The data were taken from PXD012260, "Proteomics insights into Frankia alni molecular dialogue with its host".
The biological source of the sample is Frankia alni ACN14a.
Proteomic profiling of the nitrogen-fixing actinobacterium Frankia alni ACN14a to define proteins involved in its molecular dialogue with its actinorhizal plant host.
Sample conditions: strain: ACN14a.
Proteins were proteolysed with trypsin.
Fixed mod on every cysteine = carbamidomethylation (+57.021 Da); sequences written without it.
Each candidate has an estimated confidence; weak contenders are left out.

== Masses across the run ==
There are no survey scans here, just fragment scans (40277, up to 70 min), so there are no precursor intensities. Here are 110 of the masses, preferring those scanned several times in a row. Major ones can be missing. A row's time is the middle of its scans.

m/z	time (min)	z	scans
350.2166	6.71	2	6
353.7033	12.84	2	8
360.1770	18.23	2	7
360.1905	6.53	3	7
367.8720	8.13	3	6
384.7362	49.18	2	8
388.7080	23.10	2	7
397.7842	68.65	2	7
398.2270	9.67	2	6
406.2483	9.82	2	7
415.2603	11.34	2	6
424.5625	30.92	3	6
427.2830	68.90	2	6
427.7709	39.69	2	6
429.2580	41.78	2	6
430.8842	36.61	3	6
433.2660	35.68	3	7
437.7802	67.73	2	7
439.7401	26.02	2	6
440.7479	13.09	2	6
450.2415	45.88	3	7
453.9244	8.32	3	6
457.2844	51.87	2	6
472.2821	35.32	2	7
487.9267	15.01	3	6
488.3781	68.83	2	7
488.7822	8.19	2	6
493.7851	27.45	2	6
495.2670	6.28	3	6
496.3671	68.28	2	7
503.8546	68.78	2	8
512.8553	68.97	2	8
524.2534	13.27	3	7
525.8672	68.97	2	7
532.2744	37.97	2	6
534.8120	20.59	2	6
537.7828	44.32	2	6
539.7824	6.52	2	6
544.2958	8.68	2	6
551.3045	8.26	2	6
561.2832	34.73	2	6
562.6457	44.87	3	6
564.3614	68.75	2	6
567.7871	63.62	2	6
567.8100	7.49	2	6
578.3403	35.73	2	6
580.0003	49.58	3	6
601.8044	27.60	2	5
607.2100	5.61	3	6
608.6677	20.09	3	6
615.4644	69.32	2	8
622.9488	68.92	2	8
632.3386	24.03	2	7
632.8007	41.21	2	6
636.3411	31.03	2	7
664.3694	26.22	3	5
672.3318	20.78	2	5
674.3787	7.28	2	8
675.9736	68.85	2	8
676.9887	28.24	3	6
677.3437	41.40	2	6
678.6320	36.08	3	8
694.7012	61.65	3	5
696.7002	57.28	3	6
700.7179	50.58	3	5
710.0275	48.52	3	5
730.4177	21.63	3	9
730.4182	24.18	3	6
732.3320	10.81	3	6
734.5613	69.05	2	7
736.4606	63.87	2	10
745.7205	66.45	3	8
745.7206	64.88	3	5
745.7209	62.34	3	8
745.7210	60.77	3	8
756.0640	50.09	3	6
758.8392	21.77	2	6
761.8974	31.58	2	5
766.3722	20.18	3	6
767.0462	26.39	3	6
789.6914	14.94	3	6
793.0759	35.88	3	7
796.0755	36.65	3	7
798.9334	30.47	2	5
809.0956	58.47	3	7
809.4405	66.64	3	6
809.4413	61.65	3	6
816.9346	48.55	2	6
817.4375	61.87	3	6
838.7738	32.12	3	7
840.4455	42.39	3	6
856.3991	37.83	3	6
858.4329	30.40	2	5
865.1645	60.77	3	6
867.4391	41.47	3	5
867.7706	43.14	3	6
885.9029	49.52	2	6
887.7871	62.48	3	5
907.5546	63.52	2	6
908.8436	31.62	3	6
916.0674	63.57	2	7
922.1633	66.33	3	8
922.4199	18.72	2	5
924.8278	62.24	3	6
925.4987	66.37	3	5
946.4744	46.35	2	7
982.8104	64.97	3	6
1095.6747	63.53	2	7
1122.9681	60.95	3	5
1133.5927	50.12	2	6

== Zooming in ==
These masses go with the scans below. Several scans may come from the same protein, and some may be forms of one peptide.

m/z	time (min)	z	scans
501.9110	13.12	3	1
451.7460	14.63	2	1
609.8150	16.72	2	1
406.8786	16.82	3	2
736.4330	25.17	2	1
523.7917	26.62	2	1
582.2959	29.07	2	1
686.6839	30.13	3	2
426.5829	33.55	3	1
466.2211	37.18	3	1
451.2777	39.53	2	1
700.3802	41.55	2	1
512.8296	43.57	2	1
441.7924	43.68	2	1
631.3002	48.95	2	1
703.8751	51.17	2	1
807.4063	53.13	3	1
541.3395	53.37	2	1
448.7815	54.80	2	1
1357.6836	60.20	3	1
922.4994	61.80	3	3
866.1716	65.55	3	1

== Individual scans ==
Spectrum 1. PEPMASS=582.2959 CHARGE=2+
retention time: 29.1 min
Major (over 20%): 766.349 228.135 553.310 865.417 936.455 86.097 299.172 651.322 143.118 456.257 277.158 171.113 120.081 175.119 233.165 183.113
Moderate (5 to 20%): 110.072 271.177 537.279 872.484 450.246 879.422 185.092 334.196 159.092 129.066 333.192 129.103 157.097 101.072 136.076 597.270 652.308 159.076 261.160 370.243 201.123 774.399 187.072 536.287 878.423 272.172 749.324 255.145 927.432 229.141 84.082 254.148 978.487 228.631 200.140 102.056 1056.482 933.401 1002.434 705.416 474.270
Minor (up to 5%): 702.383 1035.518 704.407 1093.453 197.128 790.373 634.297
Shortlist:
- GAVAVDNSGAFR (0.99)
From: Aspartate-semialdehyde dehydrogenase (asd, Q0RT25)
Ions assigned:
  766.349 y7
  228.135 b3
  865.417 y8
  936.455 y9
  299.172 b4
  651.322 y6
  143.118 int AV-CO
  171.113 int AV
  120.081 imm F
  175.119 y1
  271.177 a4
  537.279 y5
  450.246 y4
  129.066 b2
  101.072 a2
  749.324 y7-NH3
  200.140 a3
  1035.518 y10
  634.297 y6-NH3
Probably co-isolated: IFYQHEDCVPPSPR, charge 3, m/z 582.27; its peaks: b2 261.160, y2 272.172, y4 456.257, y5 553.310, y8 927.432, y9 1056.482

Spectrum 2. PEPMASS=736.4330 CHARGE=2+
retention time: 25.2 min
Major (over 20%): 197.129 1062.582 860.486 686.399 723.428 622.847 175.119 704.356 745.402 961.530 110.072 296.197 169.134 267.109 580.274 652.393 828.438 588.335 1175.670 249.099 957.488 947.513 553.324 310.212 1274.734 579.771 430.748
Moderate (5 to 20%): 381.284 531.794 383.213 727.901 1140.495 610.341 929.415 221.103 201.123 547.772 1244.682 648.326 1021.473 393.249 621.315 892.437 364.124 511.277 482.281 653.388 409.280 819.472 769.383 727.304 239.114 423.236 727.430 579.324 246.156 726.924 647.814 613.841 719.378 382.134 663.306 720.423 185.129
Shortlist:
- VPVITTHAVAVHAR picked at isotope +1 (0.99)
From: Aspartate-semialdehyde dehydrogenase (asd, Q0RT25)
Ions assigned:
  197.129 b2
  1062.582 y10
  860.486 y8
  686.399 y13++
  723.428 y7
  175.119 y1
  961.530 y9
  110.072 imm H
  296.197 b3
  169.134 a2
  652.393 y6
  588.335 y11++
  1175.670 y11
  553.324 y5
  310.212 int PVI
  1274.734 y12
  430.748 y8++
  381.284 a4
  531.794 y10++
  383.213 y3
  221.103 int TH-H2O
  482.281 y4
  409.280 b4
  819.472 b8
  239.114 int TH
  727.430 p-H2O++ isotope
  579.324 y11-H2O++
  246.156 y2
  726.924 p-H2O++

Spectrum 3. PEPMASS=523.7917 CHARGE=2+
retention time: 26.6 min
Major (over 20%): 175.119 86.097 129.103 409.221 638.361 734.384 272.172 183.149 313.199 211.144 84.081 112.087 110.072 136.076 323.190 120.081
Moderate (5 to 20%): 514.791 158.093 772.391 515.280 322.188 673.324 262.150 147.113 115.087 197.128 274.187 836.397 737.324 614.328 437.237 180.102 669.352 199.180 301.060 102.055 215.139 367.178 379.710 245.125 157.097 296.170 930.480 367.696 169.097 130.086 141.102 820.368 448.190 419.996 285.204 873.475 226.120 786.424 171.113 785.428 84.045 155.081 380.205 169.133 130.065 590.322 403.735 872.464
Shortlist:
- VGRPLDFSR (0.99)
From: 1-acylglycerol-3-phosphate O-acyltransferase (FRAAL5087, Q0RFL5)
Ions assigned:
  175.119 y1
  86.097 imm L/I
  129.103 a2
  409.221 y3
  638.361 b6
  734.384 y6
  183.149 int PL-CO
  313.199 b3
  211.144 int PL
  112.087 imm R-NH3
  120.081 imm F
  514.791 p-H2O++
  158.093 y1-NH3
  515.280 p-NH3++
  262.150 y2
  437.237 y7-NH3++
  245.125 y2-NH3
  157.097 b2
  296.170 b3-NH3
  930.480 y8-NH3
  367.696 y6++
  285.204 a3
  786.424 b7 isotope
  785.428 b7
  872.464 b8

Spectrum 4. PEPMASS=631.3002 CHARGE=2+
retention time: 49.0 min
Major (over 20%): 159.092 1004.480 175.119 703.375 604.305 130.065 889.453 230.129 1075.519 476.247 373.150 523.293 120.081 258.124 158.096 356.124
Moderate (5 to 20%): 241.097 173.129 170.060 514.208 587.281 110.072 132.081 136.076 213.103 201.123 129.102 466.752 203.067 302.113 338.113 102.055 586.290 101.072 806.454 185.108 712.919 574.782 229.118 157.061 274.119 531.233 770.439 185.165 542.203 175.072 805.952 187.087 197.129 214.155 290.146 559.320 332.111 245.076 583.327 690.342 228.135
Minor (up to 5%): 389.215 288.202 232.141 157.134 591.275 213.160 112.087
Shortlist:
- WADWVQSVDR (0.99)
From: Pyridoxal phosphate homeostasis protein (FRAAL2202, Q0RNN5)
Ions assigned:
  159.092 imm W
  1004.480 y8
  175.119 y1
  703.375 y6
  604.305 y5
  889.453 y7
  230.129 a2
  1075.519 y9
  476.247 y4
  373.150 b3
  258.124 b2
  587.281 y5-NH3
  302.113 int DW
  586.290 y5-H2O
  101.072 imm Q
  274.119 int DW-CO
  290.146 y2
  228.135 int VQ
  389.215 y3
  112.087 imm R-NH3

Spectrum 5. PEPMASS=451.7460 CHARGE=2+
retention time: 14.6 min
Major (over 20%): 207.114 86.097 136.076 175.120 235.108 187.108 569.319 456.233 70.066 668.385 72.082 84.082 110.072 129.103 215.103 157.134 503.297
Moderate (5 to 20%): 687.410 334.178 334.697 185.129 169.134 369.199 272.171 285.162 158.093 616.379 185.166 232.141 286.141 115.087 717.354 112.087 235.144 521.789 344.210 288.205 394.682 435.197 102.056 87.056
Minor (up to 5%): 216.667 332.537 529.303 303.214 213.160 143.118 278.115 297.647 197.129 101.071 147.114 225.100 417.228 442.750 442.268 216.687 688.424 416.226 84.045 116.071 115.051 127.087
Shortlist:
- AYVLSHGR (0.99)
From: High-affinity branched-chain amino acid transport protein (ABC superfamily, atp_bind) (FRAAL0326, Q0RTU6)
Ions assigned:
  207.114 a2
  86.097 imm L/I
  136.076 imm Y
  175.120 y1
  235.108 b2
  569.319 y5
  456.233 y4
  668.385 y6
  72.082 imm V
  110.072 imm H
  334.178 b3
  334.697 y6++
  369.199 y3
  285.162 y5++
  158.093 y1-NH3
  185.166 int VL-CO
  232.141 y2
  112.087 imm R-NH3
  213.160 int VL
  225.100 int SH
  416.226 y7++

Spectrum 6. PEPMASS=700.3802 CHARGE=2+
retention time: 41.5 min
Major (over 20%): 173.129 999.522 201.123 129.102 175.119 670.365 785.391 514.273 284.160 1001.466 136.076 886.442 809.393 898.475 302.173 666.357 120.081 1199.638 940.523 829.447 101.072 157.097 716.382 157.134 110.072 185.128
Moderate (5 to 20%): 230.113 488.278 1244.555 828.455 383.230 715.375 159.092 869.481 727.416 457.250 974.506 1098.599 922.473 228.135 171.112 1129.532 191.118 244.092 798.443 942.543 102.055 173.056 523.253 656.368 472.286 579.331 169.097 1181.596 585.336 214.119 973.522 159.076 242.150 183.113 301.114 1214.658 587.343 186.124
Shortlist:
- TVTVTLDGVGGPAGR (0.99)
From: Oxidoreductase (FRAAL6309, Q0RC95)
Ions assigned:
  173.129 a2
  999.522 y11
  201.123 b2
  129.102 int GV-CO
  175.119 y1
  670.365 y8
  785.391 y9
  514.273 y6
  284.160 b3-H2O
  898.475 y10
  302.173 b3
  1199.638 y13
  157.097 int GV
  383.230 b4-H2O
  457.250 y5
  1098.599 y12
  173.056 int DG
  169.097 int PA
  214.119 int GVG
  183.113 b2-H2O

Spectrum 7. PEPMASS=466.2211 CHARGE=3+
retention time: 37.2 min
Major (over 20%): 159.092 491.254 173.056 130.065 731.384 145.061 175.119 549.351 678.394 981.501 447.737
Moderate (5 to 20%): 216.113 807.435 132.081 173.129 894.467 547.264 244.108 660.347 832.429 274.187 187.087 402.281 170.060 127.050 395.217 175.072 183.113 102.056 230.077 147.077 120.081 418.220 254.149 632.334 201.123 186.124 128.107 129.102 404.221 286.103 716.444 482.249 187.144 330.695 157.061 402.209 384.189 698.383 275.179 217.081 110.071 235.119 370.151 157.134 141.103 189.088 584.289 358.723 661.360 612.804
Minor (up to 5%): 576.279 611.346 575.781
Shortlist:
- DGGWSSEEFKVR (0.99)
From: Aspartate-semialdehyde dehydrogenase (asd, Q0RT25)
Ions assigned:
  159.092 imm W
  491.254 y8++
  173.056 b2
  145.061 a2
  175.119 y1
  549.351 y4
  678.394 y5
  981.501 y8
  447.737 y7++
  216.113 int GW-CO
  807.435 y6
  894.467 y7
  244.108 int GW
  274.187 y2
  402.281 y3
  395.217 y6-H2O++
  175.072 int SS
  102.056 imm E
  230.077 b3
  147.077 int SS-CO
  120.081 imm F
  404.221 y6++
  482.249 y8-H2O++
  330.695 y5-H2O++
  157.061 int SS-H2O
  275.179 y4++
  217.081 int SE
  189.088 int SE-CO
  584.289 y9++
  612.804 y10++
  576.279 y9-NH3++ isotope
  575.781 y9-NH3++
Probably co-isolated: VTAIEWGR, charge 2, m/z 466.25; its peaks: b2 201.123, y3 418.220, y4 547.264, y5 660.347, y6 731.384, y7 832.429

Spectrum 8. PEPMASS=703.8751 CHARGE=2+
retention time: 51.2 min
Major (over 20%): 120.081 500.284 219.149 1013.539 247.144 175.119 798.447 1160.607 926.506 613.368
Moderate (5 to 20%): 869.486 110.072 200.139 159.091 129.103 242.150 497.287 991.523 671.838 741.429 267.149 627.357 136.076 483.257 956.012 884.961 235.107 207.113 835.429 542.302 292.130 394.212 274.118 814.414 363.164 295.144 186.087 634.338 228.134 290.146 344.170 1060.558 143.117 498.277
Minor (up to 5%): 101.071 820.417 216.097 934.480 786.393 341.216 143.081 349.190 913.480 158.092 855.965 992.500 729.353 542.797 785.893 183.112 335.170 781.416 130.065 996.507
Shortlist:
- VFFSGAGQIPIDR (0.99)
From: 1-acylglycerol-3-phosphate O-acyltransferase (FRAAL5087, Q0RFL5)
Ions assigned:
  120.081 imm F
  500.284 y4
  219.149 a2
  1013.539 y10
  247.144 b2
  175.119 y1
  798.447 y7
  1160.607 y11
  926.506 y9
  613.368 y5
  869.486 y8
  242.150 int QI
  741.429 y6
  267.149 int FF-CO
  483.257 y4-NH3
  235.107 int FS
  207.113 int FS-CO
  292.130 int FSG
  394.212 b3
  274.118 int FSG-H2O
  363.164 int FSGA
  295.144 int FF
  186.087 int GQ
  290.146 y2
  101.071 imm Q
  216.097 int SGA
  158.092 y1-NH3
  781.416 y7-NH3
  996.507 y10-NH3

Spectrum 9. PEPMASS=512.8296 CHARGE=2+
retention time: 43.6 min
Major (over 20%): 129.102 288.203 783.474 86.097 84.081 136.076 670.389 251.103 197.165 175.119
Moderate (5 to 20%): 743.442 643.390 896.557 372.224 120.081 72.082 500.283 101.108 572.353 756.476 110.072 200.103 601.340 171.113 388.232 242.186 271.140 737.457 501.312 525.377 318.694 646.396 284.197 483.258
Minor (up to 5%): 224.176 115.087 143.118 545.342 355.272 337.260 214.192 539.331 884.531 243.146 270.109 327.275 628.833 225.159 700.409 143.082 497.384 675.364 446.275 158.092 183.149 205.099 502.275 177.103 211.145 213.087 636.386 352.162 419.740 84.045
Shortlist:
- KILGLPDLR (0.99)
From: Aspartate-semialdehyde dehydrogenase (asd, Q0RT25)
Ions assigned:
  288.203 y2
  783.474 y7
  86.097 imm L/I
  84.081 imm K-NH3
  670.389 y6
  175.119 y1
  896.557 y8
  500.283 y4
  101.108 a1
  171.113 int LG
  242.186 b2
  737.457 b7
  525.377 b5
  284.197 int ILG
  483.258 y4-NH3
  224.176 b2-H2O
  143.118 int LG-CO
  355.272 b3
  337.260 b3-H2O
  214.192 a2
  327.275 a3
  225.159 b2-NH3
  497.384 a5
  158.092 y1-NH3
  183.149 int LP-CO
  211.145 int LP
  213.087 int PD

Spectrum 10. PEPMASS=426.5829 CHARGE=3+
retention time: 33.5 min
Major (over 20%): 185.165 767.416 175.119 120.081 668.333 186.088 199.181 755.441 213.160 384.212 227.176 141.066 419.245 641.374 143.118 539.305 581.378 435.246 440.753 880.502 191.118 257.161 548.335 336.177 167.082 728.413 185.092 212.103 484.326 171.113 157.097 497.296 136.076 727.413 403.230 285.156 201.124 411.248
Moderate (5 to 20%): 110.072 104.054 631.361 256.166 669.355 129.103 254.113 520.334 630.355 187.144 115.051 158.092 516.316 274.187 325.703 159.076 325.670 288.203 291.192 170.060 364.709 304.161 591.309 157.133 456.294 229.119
Shortlist:
- GGAVLLVEQHVR (0.99)
From: High-affinity branched-chain amino acid transport protein (ABC superfamily, atp_bind) (FRAAL0326, Q0RTU6)
Ions assigned:
  767.416 y6
  175.119 y1
  186.088 b3
  384.212 y6++
  539.305 y4
  440.753 y7++
  880.502 y7
  257.161 y2-NH3
  497.296 y8++
  285.156 b4
  411.248 y3
  110.072 imm H
  115.051 b2
  158.092 a3
  274.187 y2
  325.670 y5-H2O++

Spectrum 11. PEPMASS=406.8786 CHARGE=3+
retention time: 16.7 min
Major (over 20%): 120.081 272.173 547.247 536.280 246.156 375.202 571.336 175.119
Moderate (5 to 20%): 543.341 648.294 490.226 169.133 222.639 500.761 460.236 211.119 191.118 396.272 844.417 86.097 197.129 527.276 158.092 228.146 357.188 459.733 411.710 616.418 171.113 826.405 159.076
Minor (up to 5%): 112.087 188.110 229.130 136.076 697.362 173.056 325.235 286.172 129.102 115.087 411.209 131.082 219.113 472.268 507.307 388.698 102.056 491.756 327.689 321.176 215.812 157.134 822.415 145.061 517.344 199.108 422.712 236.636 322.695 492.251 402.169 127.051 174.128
Shortlist:
- FARPVTGDEAR (0.99)
From: Aspartate-semialdehyde dehydrogenase (asd, Q0RT25)
Ions assigned:
  120.081 imm F
  547.247 y5
  536.280 y10++
  246.156 y2
  375.202 y3
  571.336 b5
  175.119 y1
  543.341 a5
  648.294 y6
  490.226 y4
  169.133 int PV-CO
  500.761 y9++
  191.118 a2
  197.129 int PV
  527.276 y10-H2O++
  158.092 y1-NH3
  228.146 y2-H2O
  357.188 y3-H2O
  159.076 int TG
  112.087 imm R-NH3
  188.110 b3++
  229.130 y2-NH3
  173.056 int GD
  286.172 b5++
  131.082 int TG-CO
  219.113 b2
  472.268 b4
  102.056 imm E
  491.756 y9-H2O++
  327.689 b6-H2O++
  145.061 int GD-CO
  236.636 b4++
  492.251 y9-NH3++

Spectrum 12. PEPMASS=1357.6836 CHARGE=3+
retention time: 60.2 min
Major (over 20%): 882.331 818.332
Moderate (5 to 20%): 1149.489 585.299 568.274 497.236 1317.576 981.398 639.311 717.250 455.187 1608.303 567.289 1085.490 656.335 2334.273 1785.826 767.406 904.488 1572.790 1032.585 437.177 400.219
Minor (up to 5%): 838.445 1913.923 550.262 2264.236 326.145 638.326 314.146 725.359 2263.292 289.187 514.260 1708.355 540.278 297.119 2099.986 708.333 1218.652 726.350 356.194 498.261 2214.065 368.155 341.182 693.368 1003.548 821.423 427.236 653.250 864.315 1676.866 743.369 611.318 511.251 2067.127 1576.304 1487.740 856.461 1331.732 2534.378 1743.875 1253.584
Shortlist: none found

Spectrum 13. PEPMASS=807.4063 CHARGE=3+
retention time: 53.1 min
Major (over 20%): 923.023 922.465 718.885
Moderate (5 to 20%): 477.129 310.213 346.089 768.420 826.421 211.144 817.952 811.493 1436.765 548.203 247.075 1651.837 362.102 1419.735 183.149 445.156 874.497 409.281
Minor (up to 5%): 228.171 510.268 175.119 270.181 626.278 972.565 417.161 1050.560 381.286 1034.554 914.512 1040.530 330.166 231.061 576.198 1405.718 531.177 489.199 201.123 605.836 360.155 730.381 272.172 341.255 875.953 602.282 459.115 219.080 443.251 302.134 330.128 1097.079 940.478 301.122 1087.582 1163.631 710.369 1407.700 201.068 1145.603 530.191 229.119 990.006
Shortlist:
- MDDDVPLVVPEVNADQLAARPR (0.90)
From: Aspartate-semialdehyde dehydrogenase (asd, Q0RT25)
Ions assigned:
  923.023 y17++
  718.885 y13++
  477.129 b4
  310.213 int VPL
  346.089 int DDD
  768.420 y14++
  211.144 int PL
  817.952 y15++
  811.493 y7
  1436.765 y13
  548.203 a5
  247.075 b2
  362.102 b3
  1419.735 y13-NH3
  183.149 int PL-CO
  445.156 int DDDV
  874.497 y16++
  409.281 int VPLV
  175.119 y1
  626.278 int PEVNAD
  972.565 y18++
  914.512 y17-NH3++
  231.061 int DD
  576.198 b5
  201.123 int EV-CO
  605.836 y11++
  272.172 y2
  459.115 b4-H2O
  219.080 a2
  330.128 int DDV
  1087.582 y20++
  710.369 y13-NH3++
  229.119 int EV

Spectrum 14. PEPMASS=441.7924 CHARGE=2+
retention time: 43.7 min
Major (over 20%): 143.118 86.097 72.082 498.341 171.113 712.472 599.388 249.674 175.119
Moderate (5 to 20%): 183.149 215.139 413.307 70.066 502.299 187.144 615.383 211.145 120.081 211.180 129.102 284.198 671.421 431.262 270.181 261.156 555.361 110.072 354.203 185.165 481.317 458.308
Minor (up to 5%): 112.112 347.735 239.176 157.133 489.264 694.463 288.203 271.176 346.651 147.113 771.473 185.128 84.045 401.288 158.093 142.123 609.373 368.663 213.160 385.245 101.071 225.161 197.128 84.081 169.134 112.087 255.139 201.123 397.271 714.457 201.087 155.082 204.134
Shortlist:
- AVLTPILR (0.99)
From: 1-acylglycerol-3-phosphate O-acyltransferase (FRAAL5087, Q0RFL5)
Ions assigned:
  143.118 a2
  86.097 imm L/I
  72.082 imm V
  498.341 y4
  171.113 b2
  712.472 y6
  599.388 y5
  249.674 y4++
  175.119 y1
  183.149 int PI-CO
  215.139 int LT
  70.066 imm P
  187.144 int LT-CO
  211.145 int PI
  284.198 b3
  185.165 int VL-CO
  481.317 y4-NH3
  347.735 y6-H2O++
  694.463 y6-H2O
  288.203 y2
  271.176 y2-NH3
  401.288 y3
  158.093 y1-NH3
  213.160 int VL
  385.245 b4
  197.128 int LT-H2O
  112.087 imm R-NH3
  397.271 y7-H2O++
Probably co-isolated: LGVLAGLGGK, charge 2, m/z 442.78; its peaks: y1 147.113, y2 204.134, y3 261.156, b3 270.181, y5 431.262, y6 502.299, y7 615.383, y8 714.457, y9 771.473

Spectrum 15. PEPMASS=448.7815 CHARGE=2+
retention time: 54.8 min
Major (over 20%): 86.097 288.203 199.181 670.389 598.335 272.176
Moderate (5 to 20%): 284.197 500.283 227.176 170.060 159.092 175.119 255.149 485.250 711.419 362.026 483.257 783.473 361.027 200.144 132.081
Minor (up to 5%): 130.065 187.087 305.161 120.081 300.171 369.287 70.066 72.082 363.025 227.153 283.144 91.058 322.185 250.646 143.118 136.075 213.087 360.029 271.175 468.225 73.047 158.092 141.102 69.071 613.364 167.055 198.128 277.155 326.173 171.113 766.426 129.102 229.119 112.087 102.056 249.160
Compared with scan 9, this peptide measures about 128.10 Da lighter. Recurring here: scan 9's y1, y2, y4, y6 and y7. Moved by the same mass: that scan's b3 to 227.176 (b2 here).
Shortlist:
- ILGLPDLR (0.99)
From: Aspartate-semialdehyde dehydrogenase (asd, Q0RT25)
Ions assigned:
  86.097 imm L/I
  288.203 y2
  199.181 a2
  670.389 y6
  284.197 b3
  500.283 y4
  227.176 b2
  175.119 y1
  483.257 y4-NH3
  783.473 y7
  70.066 imm P
  250.646 y4++
  143.118 int LG-CO
  213.087 int PD
  271.175 y2-NH3
  158.092 y1-NH3
  613.364 y5
  326.173 int LPD
  171.113 int LG
  229.119 int DL
  112.087 imm R-NH3

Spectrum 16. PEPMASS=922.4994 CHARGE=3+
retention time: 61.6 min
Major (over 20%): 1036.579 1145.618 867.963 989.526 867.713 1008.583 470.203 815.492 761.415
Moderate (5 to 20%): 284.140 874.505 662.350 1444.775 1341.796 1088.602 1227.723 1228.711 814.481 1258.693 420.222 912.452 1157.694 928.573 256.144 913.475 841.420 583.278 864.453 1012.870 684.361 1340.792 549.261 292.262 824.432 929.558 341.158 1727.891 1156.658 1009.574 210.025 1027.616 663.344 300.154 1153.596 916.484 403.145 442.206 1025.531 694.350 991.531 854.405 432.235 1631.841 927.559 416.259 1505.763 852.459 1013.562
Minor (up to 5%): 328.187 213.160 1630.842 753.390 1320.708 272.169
Shortlist: unidentified
Several fragments fit a peptide of similar m/z: VLAERDPAALPWGELGVDIVIESTGR, charge 3, m/z 921.83; its peaks: b2 213.160, y4 420.222, y5 549.261, y6 662.350, y7 761.415, b8 852.459, y8 874.505, y9 989.526, b10 1036.579, y11 1145.618, y12 1258.693, y15 1630.842, y16 1727.891

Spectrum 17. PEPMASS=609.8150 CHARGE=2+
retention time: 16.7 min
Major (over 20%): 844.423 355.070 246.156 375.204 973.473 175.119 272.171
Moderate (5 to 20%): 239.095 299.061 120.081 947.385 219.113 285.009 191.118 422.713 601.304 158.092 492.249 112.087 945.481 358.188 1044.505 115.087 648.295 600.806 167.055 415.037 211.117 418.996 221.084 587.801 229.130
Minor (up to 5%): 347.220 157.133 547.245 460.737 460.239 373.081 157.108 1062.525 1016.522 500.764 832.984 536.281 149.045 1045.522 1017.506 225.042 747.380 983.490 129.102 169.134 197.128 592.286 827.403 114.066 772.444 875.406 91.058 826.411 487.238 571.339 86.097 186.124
Same neutral mass as scan 11, in a different charge state and at about the same time. Shared peaks include scan 11's b5, y1, y2, y3, y5, y6, y9++ and y10++.
Shortlist:
- FARPVTGDEAR (0.99)
From: Aspartate-semialdehyde dehydrogenase (asd, Q0RT25)
Ions assigned:
  844.423 b8
  246.156 y2
  375.204 y3
  973.473 b9
  175.119 y1
  120.081 imm F
  219.113 b2
  191.118 a2
  422.713 b8++
  601.304 p-NH3++
  158.092 y1-NH3
  492.249 y9-NH3++
  112.087 imm R-NH3
  945.481 a9
  358.188 b3-NH3
  1044.505 b10
  648.295 y6
  600.806 p-H2O++
  229.130 y2-NH3
  347.220 a3
  547.245 y5
  157.108 y1-H2O
  1016.522 a10
  500.764 y9++
  536.281 y10++
  983.490 y9-NH3
  169.134 int PV-CO
  197.128 int PV
  827.403 b8-NH3
  826.411 b8-H2O
  487.238 b9++
  571.339 b5

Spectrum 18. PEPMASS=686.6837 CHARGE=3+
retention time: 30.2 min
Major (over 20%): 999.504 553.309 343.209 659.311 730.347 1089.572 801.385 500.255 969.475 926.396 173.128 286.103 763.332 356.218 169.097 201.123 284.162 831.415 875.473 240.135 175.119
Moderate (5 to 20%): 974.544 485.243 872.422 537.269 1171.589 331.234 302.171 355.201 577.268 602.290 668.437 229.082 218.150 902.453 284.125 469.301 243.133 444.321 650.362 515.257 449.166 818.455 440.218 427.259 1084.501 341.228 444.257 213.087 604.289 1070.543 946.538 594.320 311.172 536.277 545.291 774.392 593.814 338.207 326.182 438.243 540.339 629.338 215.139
Shortlist:
- IARPDPPAGVDPAAAGSGDPAR (0.99)
From: Pyridoxal phosphate homeostasis protein (FRAAL2202, Q0RNN5)
Ions assigned:
  553.309 b5
  343.209 y3
  659.311 y7
  730.347 y8
  1089.572 b11
  801.385 y9
  969.475 y11
  169.097 int PA
  875.473 b9
  240.135 int PAA
  175.119 y1
  974.544 b10
  485.243 y11++
  872.422 y10
  537.269 int PPAGVD
  602.290 y6
  284.125 int DPA
  650.362 b6
  515.257 y5
  818.455 b8
  1084.501 y12
  341.228 b3
  213.087 int PD
  594.320 b12++ isotope
  311.172 int PAAA
  536.277 b5-NH3
  545.291 b11++
  593.814 b12++
  326.182 y3-NH3
  438.243 b9++
  629.338 b13++

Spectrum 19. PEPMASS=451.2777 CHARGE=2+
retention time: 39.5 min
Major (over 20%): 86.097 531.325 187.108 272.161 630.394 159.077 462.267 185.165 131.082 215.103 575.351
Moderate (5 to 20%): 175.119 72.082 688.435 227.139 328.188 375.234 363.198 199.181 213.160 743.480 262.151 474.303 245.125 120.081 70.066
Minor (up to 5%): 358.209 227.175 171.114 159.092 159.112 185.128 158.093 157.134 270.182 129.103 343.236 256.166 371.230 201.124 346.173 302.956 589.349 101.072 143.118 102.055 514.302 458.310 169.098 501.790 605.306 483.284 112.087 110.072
Shortlist:
- SALVGVLSR (0.99)
From: Pyridoxal phosphate homeostasis protein (FRAAL2202, Q0RNN5)
Ions assigned:
  86.097 imm L/I
  531.325 y5
  272.161 b3
  630.394 y6
  159.077 b2
  185.165 int LV-CO
  131.082 a2
  175.119 y1
  72.082 imm V
  375.234 y3
  213.160 int LV
  743.480 y7
  262.151 y2
  474.303 y4
  245.125 y2-NH3
  358.209 y3-NH3
  185.128 int AL
  158.093 y1-NH3
  157.134 int AL-CO
  270.182 int LVG
  343.236 a4
  256.166 int VGV
  371.230 b4
  201.124 int LS
  514.302 y5-NH3
  112.087 imm R-NH3
Probably co-isolated: DVLLVTSR, charge 2, m/z 451.77; its peaks: b2 215.103, b3 328.188, y3 363.198, y4 462.267, y5 575.351, y6 688.435

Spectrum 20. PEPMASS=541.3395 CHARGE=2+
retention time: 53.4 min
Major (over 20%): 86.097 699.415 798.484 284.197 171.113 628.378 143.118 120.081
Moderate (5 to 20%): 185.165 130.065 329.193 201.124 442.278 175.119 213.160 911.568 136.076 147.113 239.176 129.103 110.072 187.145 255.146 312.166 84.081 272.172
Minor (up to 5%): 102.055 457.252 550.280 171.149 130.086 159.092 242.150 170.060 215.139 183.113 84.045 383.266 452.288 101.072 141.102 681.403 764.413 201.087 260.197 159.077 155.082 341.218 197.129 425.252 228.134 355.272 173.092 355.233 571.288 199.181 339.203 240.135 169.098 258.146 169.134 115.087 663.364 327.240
Shortlist:
- GLLVASVLGPR (0.99)
From: Oxidoreductase (FRAAL6309, Q0RC95)
Ions assigned:
  86.097 imm L/I
  699.415 y7
  798.484 y8
  284.197 b3
  171.113 b2
  628.378 y6
  143.118 a2
  185.165 int LV-CO
  329.193 y3
  442.278 y4
  175.119 y1
  213.160 int LV
  911.568 y9
  255.146 y2-NH3
  312.166 y3-NH3
  272.172 y2
  383.266 b4
  681.403 y7-H2O
  159.077 int AS
  155.082 int GP
  425.252 y4-NH3
  355.272 a4
  240.135 int VAS-H2O
  258.146 int VAS

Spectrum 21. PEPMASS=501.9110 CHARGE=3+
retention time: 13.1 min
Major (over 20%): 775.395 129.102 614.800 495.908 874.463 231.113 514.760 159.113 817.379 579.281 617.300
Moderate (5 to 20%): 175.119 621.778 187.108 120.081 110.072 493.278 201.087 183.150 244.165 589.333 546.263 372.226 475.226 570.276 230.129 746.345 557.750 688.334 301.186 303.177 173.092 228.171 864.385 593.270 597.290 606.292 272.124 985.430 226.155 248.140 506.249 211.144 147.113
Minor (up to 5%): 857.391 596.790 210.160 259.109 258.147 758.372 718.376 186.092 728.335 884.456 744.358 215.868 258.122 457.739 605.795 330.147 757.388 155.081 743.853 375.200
Shortlist:
- QFAENREQEAGPK (0.99)
From: Pyridoxal phosphate homeostasis protein (FRAAL2202, Q0RNN5)
Ions assigned:
  129.102 y1-H2O
  614.800 y11++
  495.908 p-H2O+++
  514.760 y9++
  579.281 y10++
  621.778 b11-H2O++
  120.081 imm F
  244.165 y2
  372.226 y4
  570.276 y10-H2O++
  557.750 b9-H2O++
  688.334 y12++
  301.186 y3
  593.270 b10-H2O++
  606.292 y11-NH3++
  226.155 y2-H2O
  248.140 a2
  506.249 y9-NH3++
  147.113 y1
  857.391 b7-H2O
  259.109 b2-NH3
  758.372 y7
  258.122 b2-H2O
  457.739 y8++
  605.795 y11-H2O++
  330.147 b3-NH3
Probably co-isolated: SVAEAAGDAGR, charge 2, m/z 502.24; its peaks: y1 175.119, b2 187.108, b3 258.147, y3 303.177, y5 475.226, y6 546.263, y7 617.300, y8 746.345, y9 817.379

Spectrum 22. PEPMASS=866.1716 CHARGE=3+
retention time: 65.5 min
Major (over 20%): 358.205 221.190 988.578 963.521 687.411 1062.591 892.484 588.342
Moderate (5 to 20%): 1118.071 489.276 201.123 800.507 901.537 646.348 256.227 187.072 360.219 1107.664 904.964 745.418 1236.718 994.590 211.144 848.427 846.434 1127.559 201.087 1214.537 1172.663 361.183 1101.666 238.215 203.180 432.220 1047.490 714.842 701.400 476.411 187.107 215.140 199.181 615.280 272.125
Shortlist: not identified
Several fragments fit a peptide of similar m/z: KPLLIIAEDIEGEALSTLVVNSIR, charge 3, m/z 865.16; its peaks: y4 489.276, y5 588.342, y6 687.411, y9 988.578, y10 1101.666

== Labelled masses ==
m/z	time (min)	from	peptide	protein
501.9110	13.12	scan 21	QFAENREQEAGPK	Pyridoxal phosphate homeostasis protein (Q0RNN5)
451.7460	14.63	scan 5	AYVLSHGR	High-affinity branched-chain amino acid transport protein (ABC superfamily, atp_bind) (Q0RTU6)
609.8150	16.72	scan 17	FARPVTGDEAR	asd
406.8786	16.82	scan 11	FARPVTGDEAR	asd
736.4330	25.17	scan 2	VPVITTHAVAVHAR picked at isotope +1	asd
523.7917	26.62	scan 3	VGRPLDFSR	1-acylglycerol-3-phosphate O-acyltransferase (Q0RFL5)
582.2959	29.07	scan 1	GAVAVDNSGAFR	asd
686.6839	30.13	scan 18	IARPDPPAGVDPAAAGSGDPAR	Pyridoxal phosphate homeostasis protein (Q0RNN5)
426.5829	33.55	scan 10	GGAVLLVEQHVR	High-affinity branched-chain amino acid transport protein (ABC superfamily, atp_bind) (Q0RTU6)
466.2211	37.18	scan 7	DGGWSSEEFKVR	asd
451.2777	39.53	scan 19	SALVGVLSR	Pyridoxal phosphate homeostasis protein (Q0RNN5)
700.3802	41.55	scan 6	TVTVTLDGVGGPAGR	Oxidoreductase (Q0RC95)
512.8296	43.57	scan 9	KILGLPDLR	asd
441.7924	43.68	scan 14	AVLTPILR	1-acylglycerol-3-phosphate O-acyltransferase (Q0RFL5)
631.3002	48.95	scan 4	WADWVQSVDR	Pyridoxal phosphate homeostasis protein (Q0RNN5)
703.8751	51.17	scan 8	VFFSGAGQIPIDR	1-acylglycerol-3-phosphate O-acyltransferase (Q0RFL5)
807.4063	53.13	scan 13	MDDDVPLVVPEVNADQLAARPR	asd
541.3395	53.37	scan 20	GLLVASVLGPR	Oxidoreductase (Q0RC95)
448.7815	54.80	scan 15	ILGLPDLR	asd
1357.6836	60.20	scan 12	unknown	-
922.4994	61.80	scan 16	unknown	-
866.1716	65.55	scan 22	unknown	-

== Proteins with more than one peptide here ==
- Scans 1, 2, 7, 9, 11, 13, 15 and 17: 7 peptides of Aspartate-semialdehyde dehydrogenase (asd, Q0RT25). These scans cover residues 82-115, 212-223, 228-236 and 244-268 of its 352 residues.
- Scans 3, 8 and 14: 3 peptides of 1-acylglycerol-3-phosphate O-acyltransferase (FRAAL5087, Q0RFL5). These scans cover residues 12-19, 82-94 and 177-185 of its 318 residues.
- Scans 4, 18, 19 and 21: 4 peptides of Pyridoxal phosphate homeostasis protein (FRAAL2202, Q0RNN5). These scans cover residues 8-29, 82-94 and 156-174 of its 303 residues.
- Scans 5 and 10: 2 peptides of High-affinity branched-chain amino acid transport protein (ABC superfamily, atp_bind) (FRAAL0326, Q0RTU6). These scans cover residues 199-210 and 219-226 of its 256 residues.
- Scans 6 and 20: 2 peptides of Oxidoreductase (FRAAL6309, Q0RC95). These scans cover residues 212-226 and 260-270 of its 326 residues.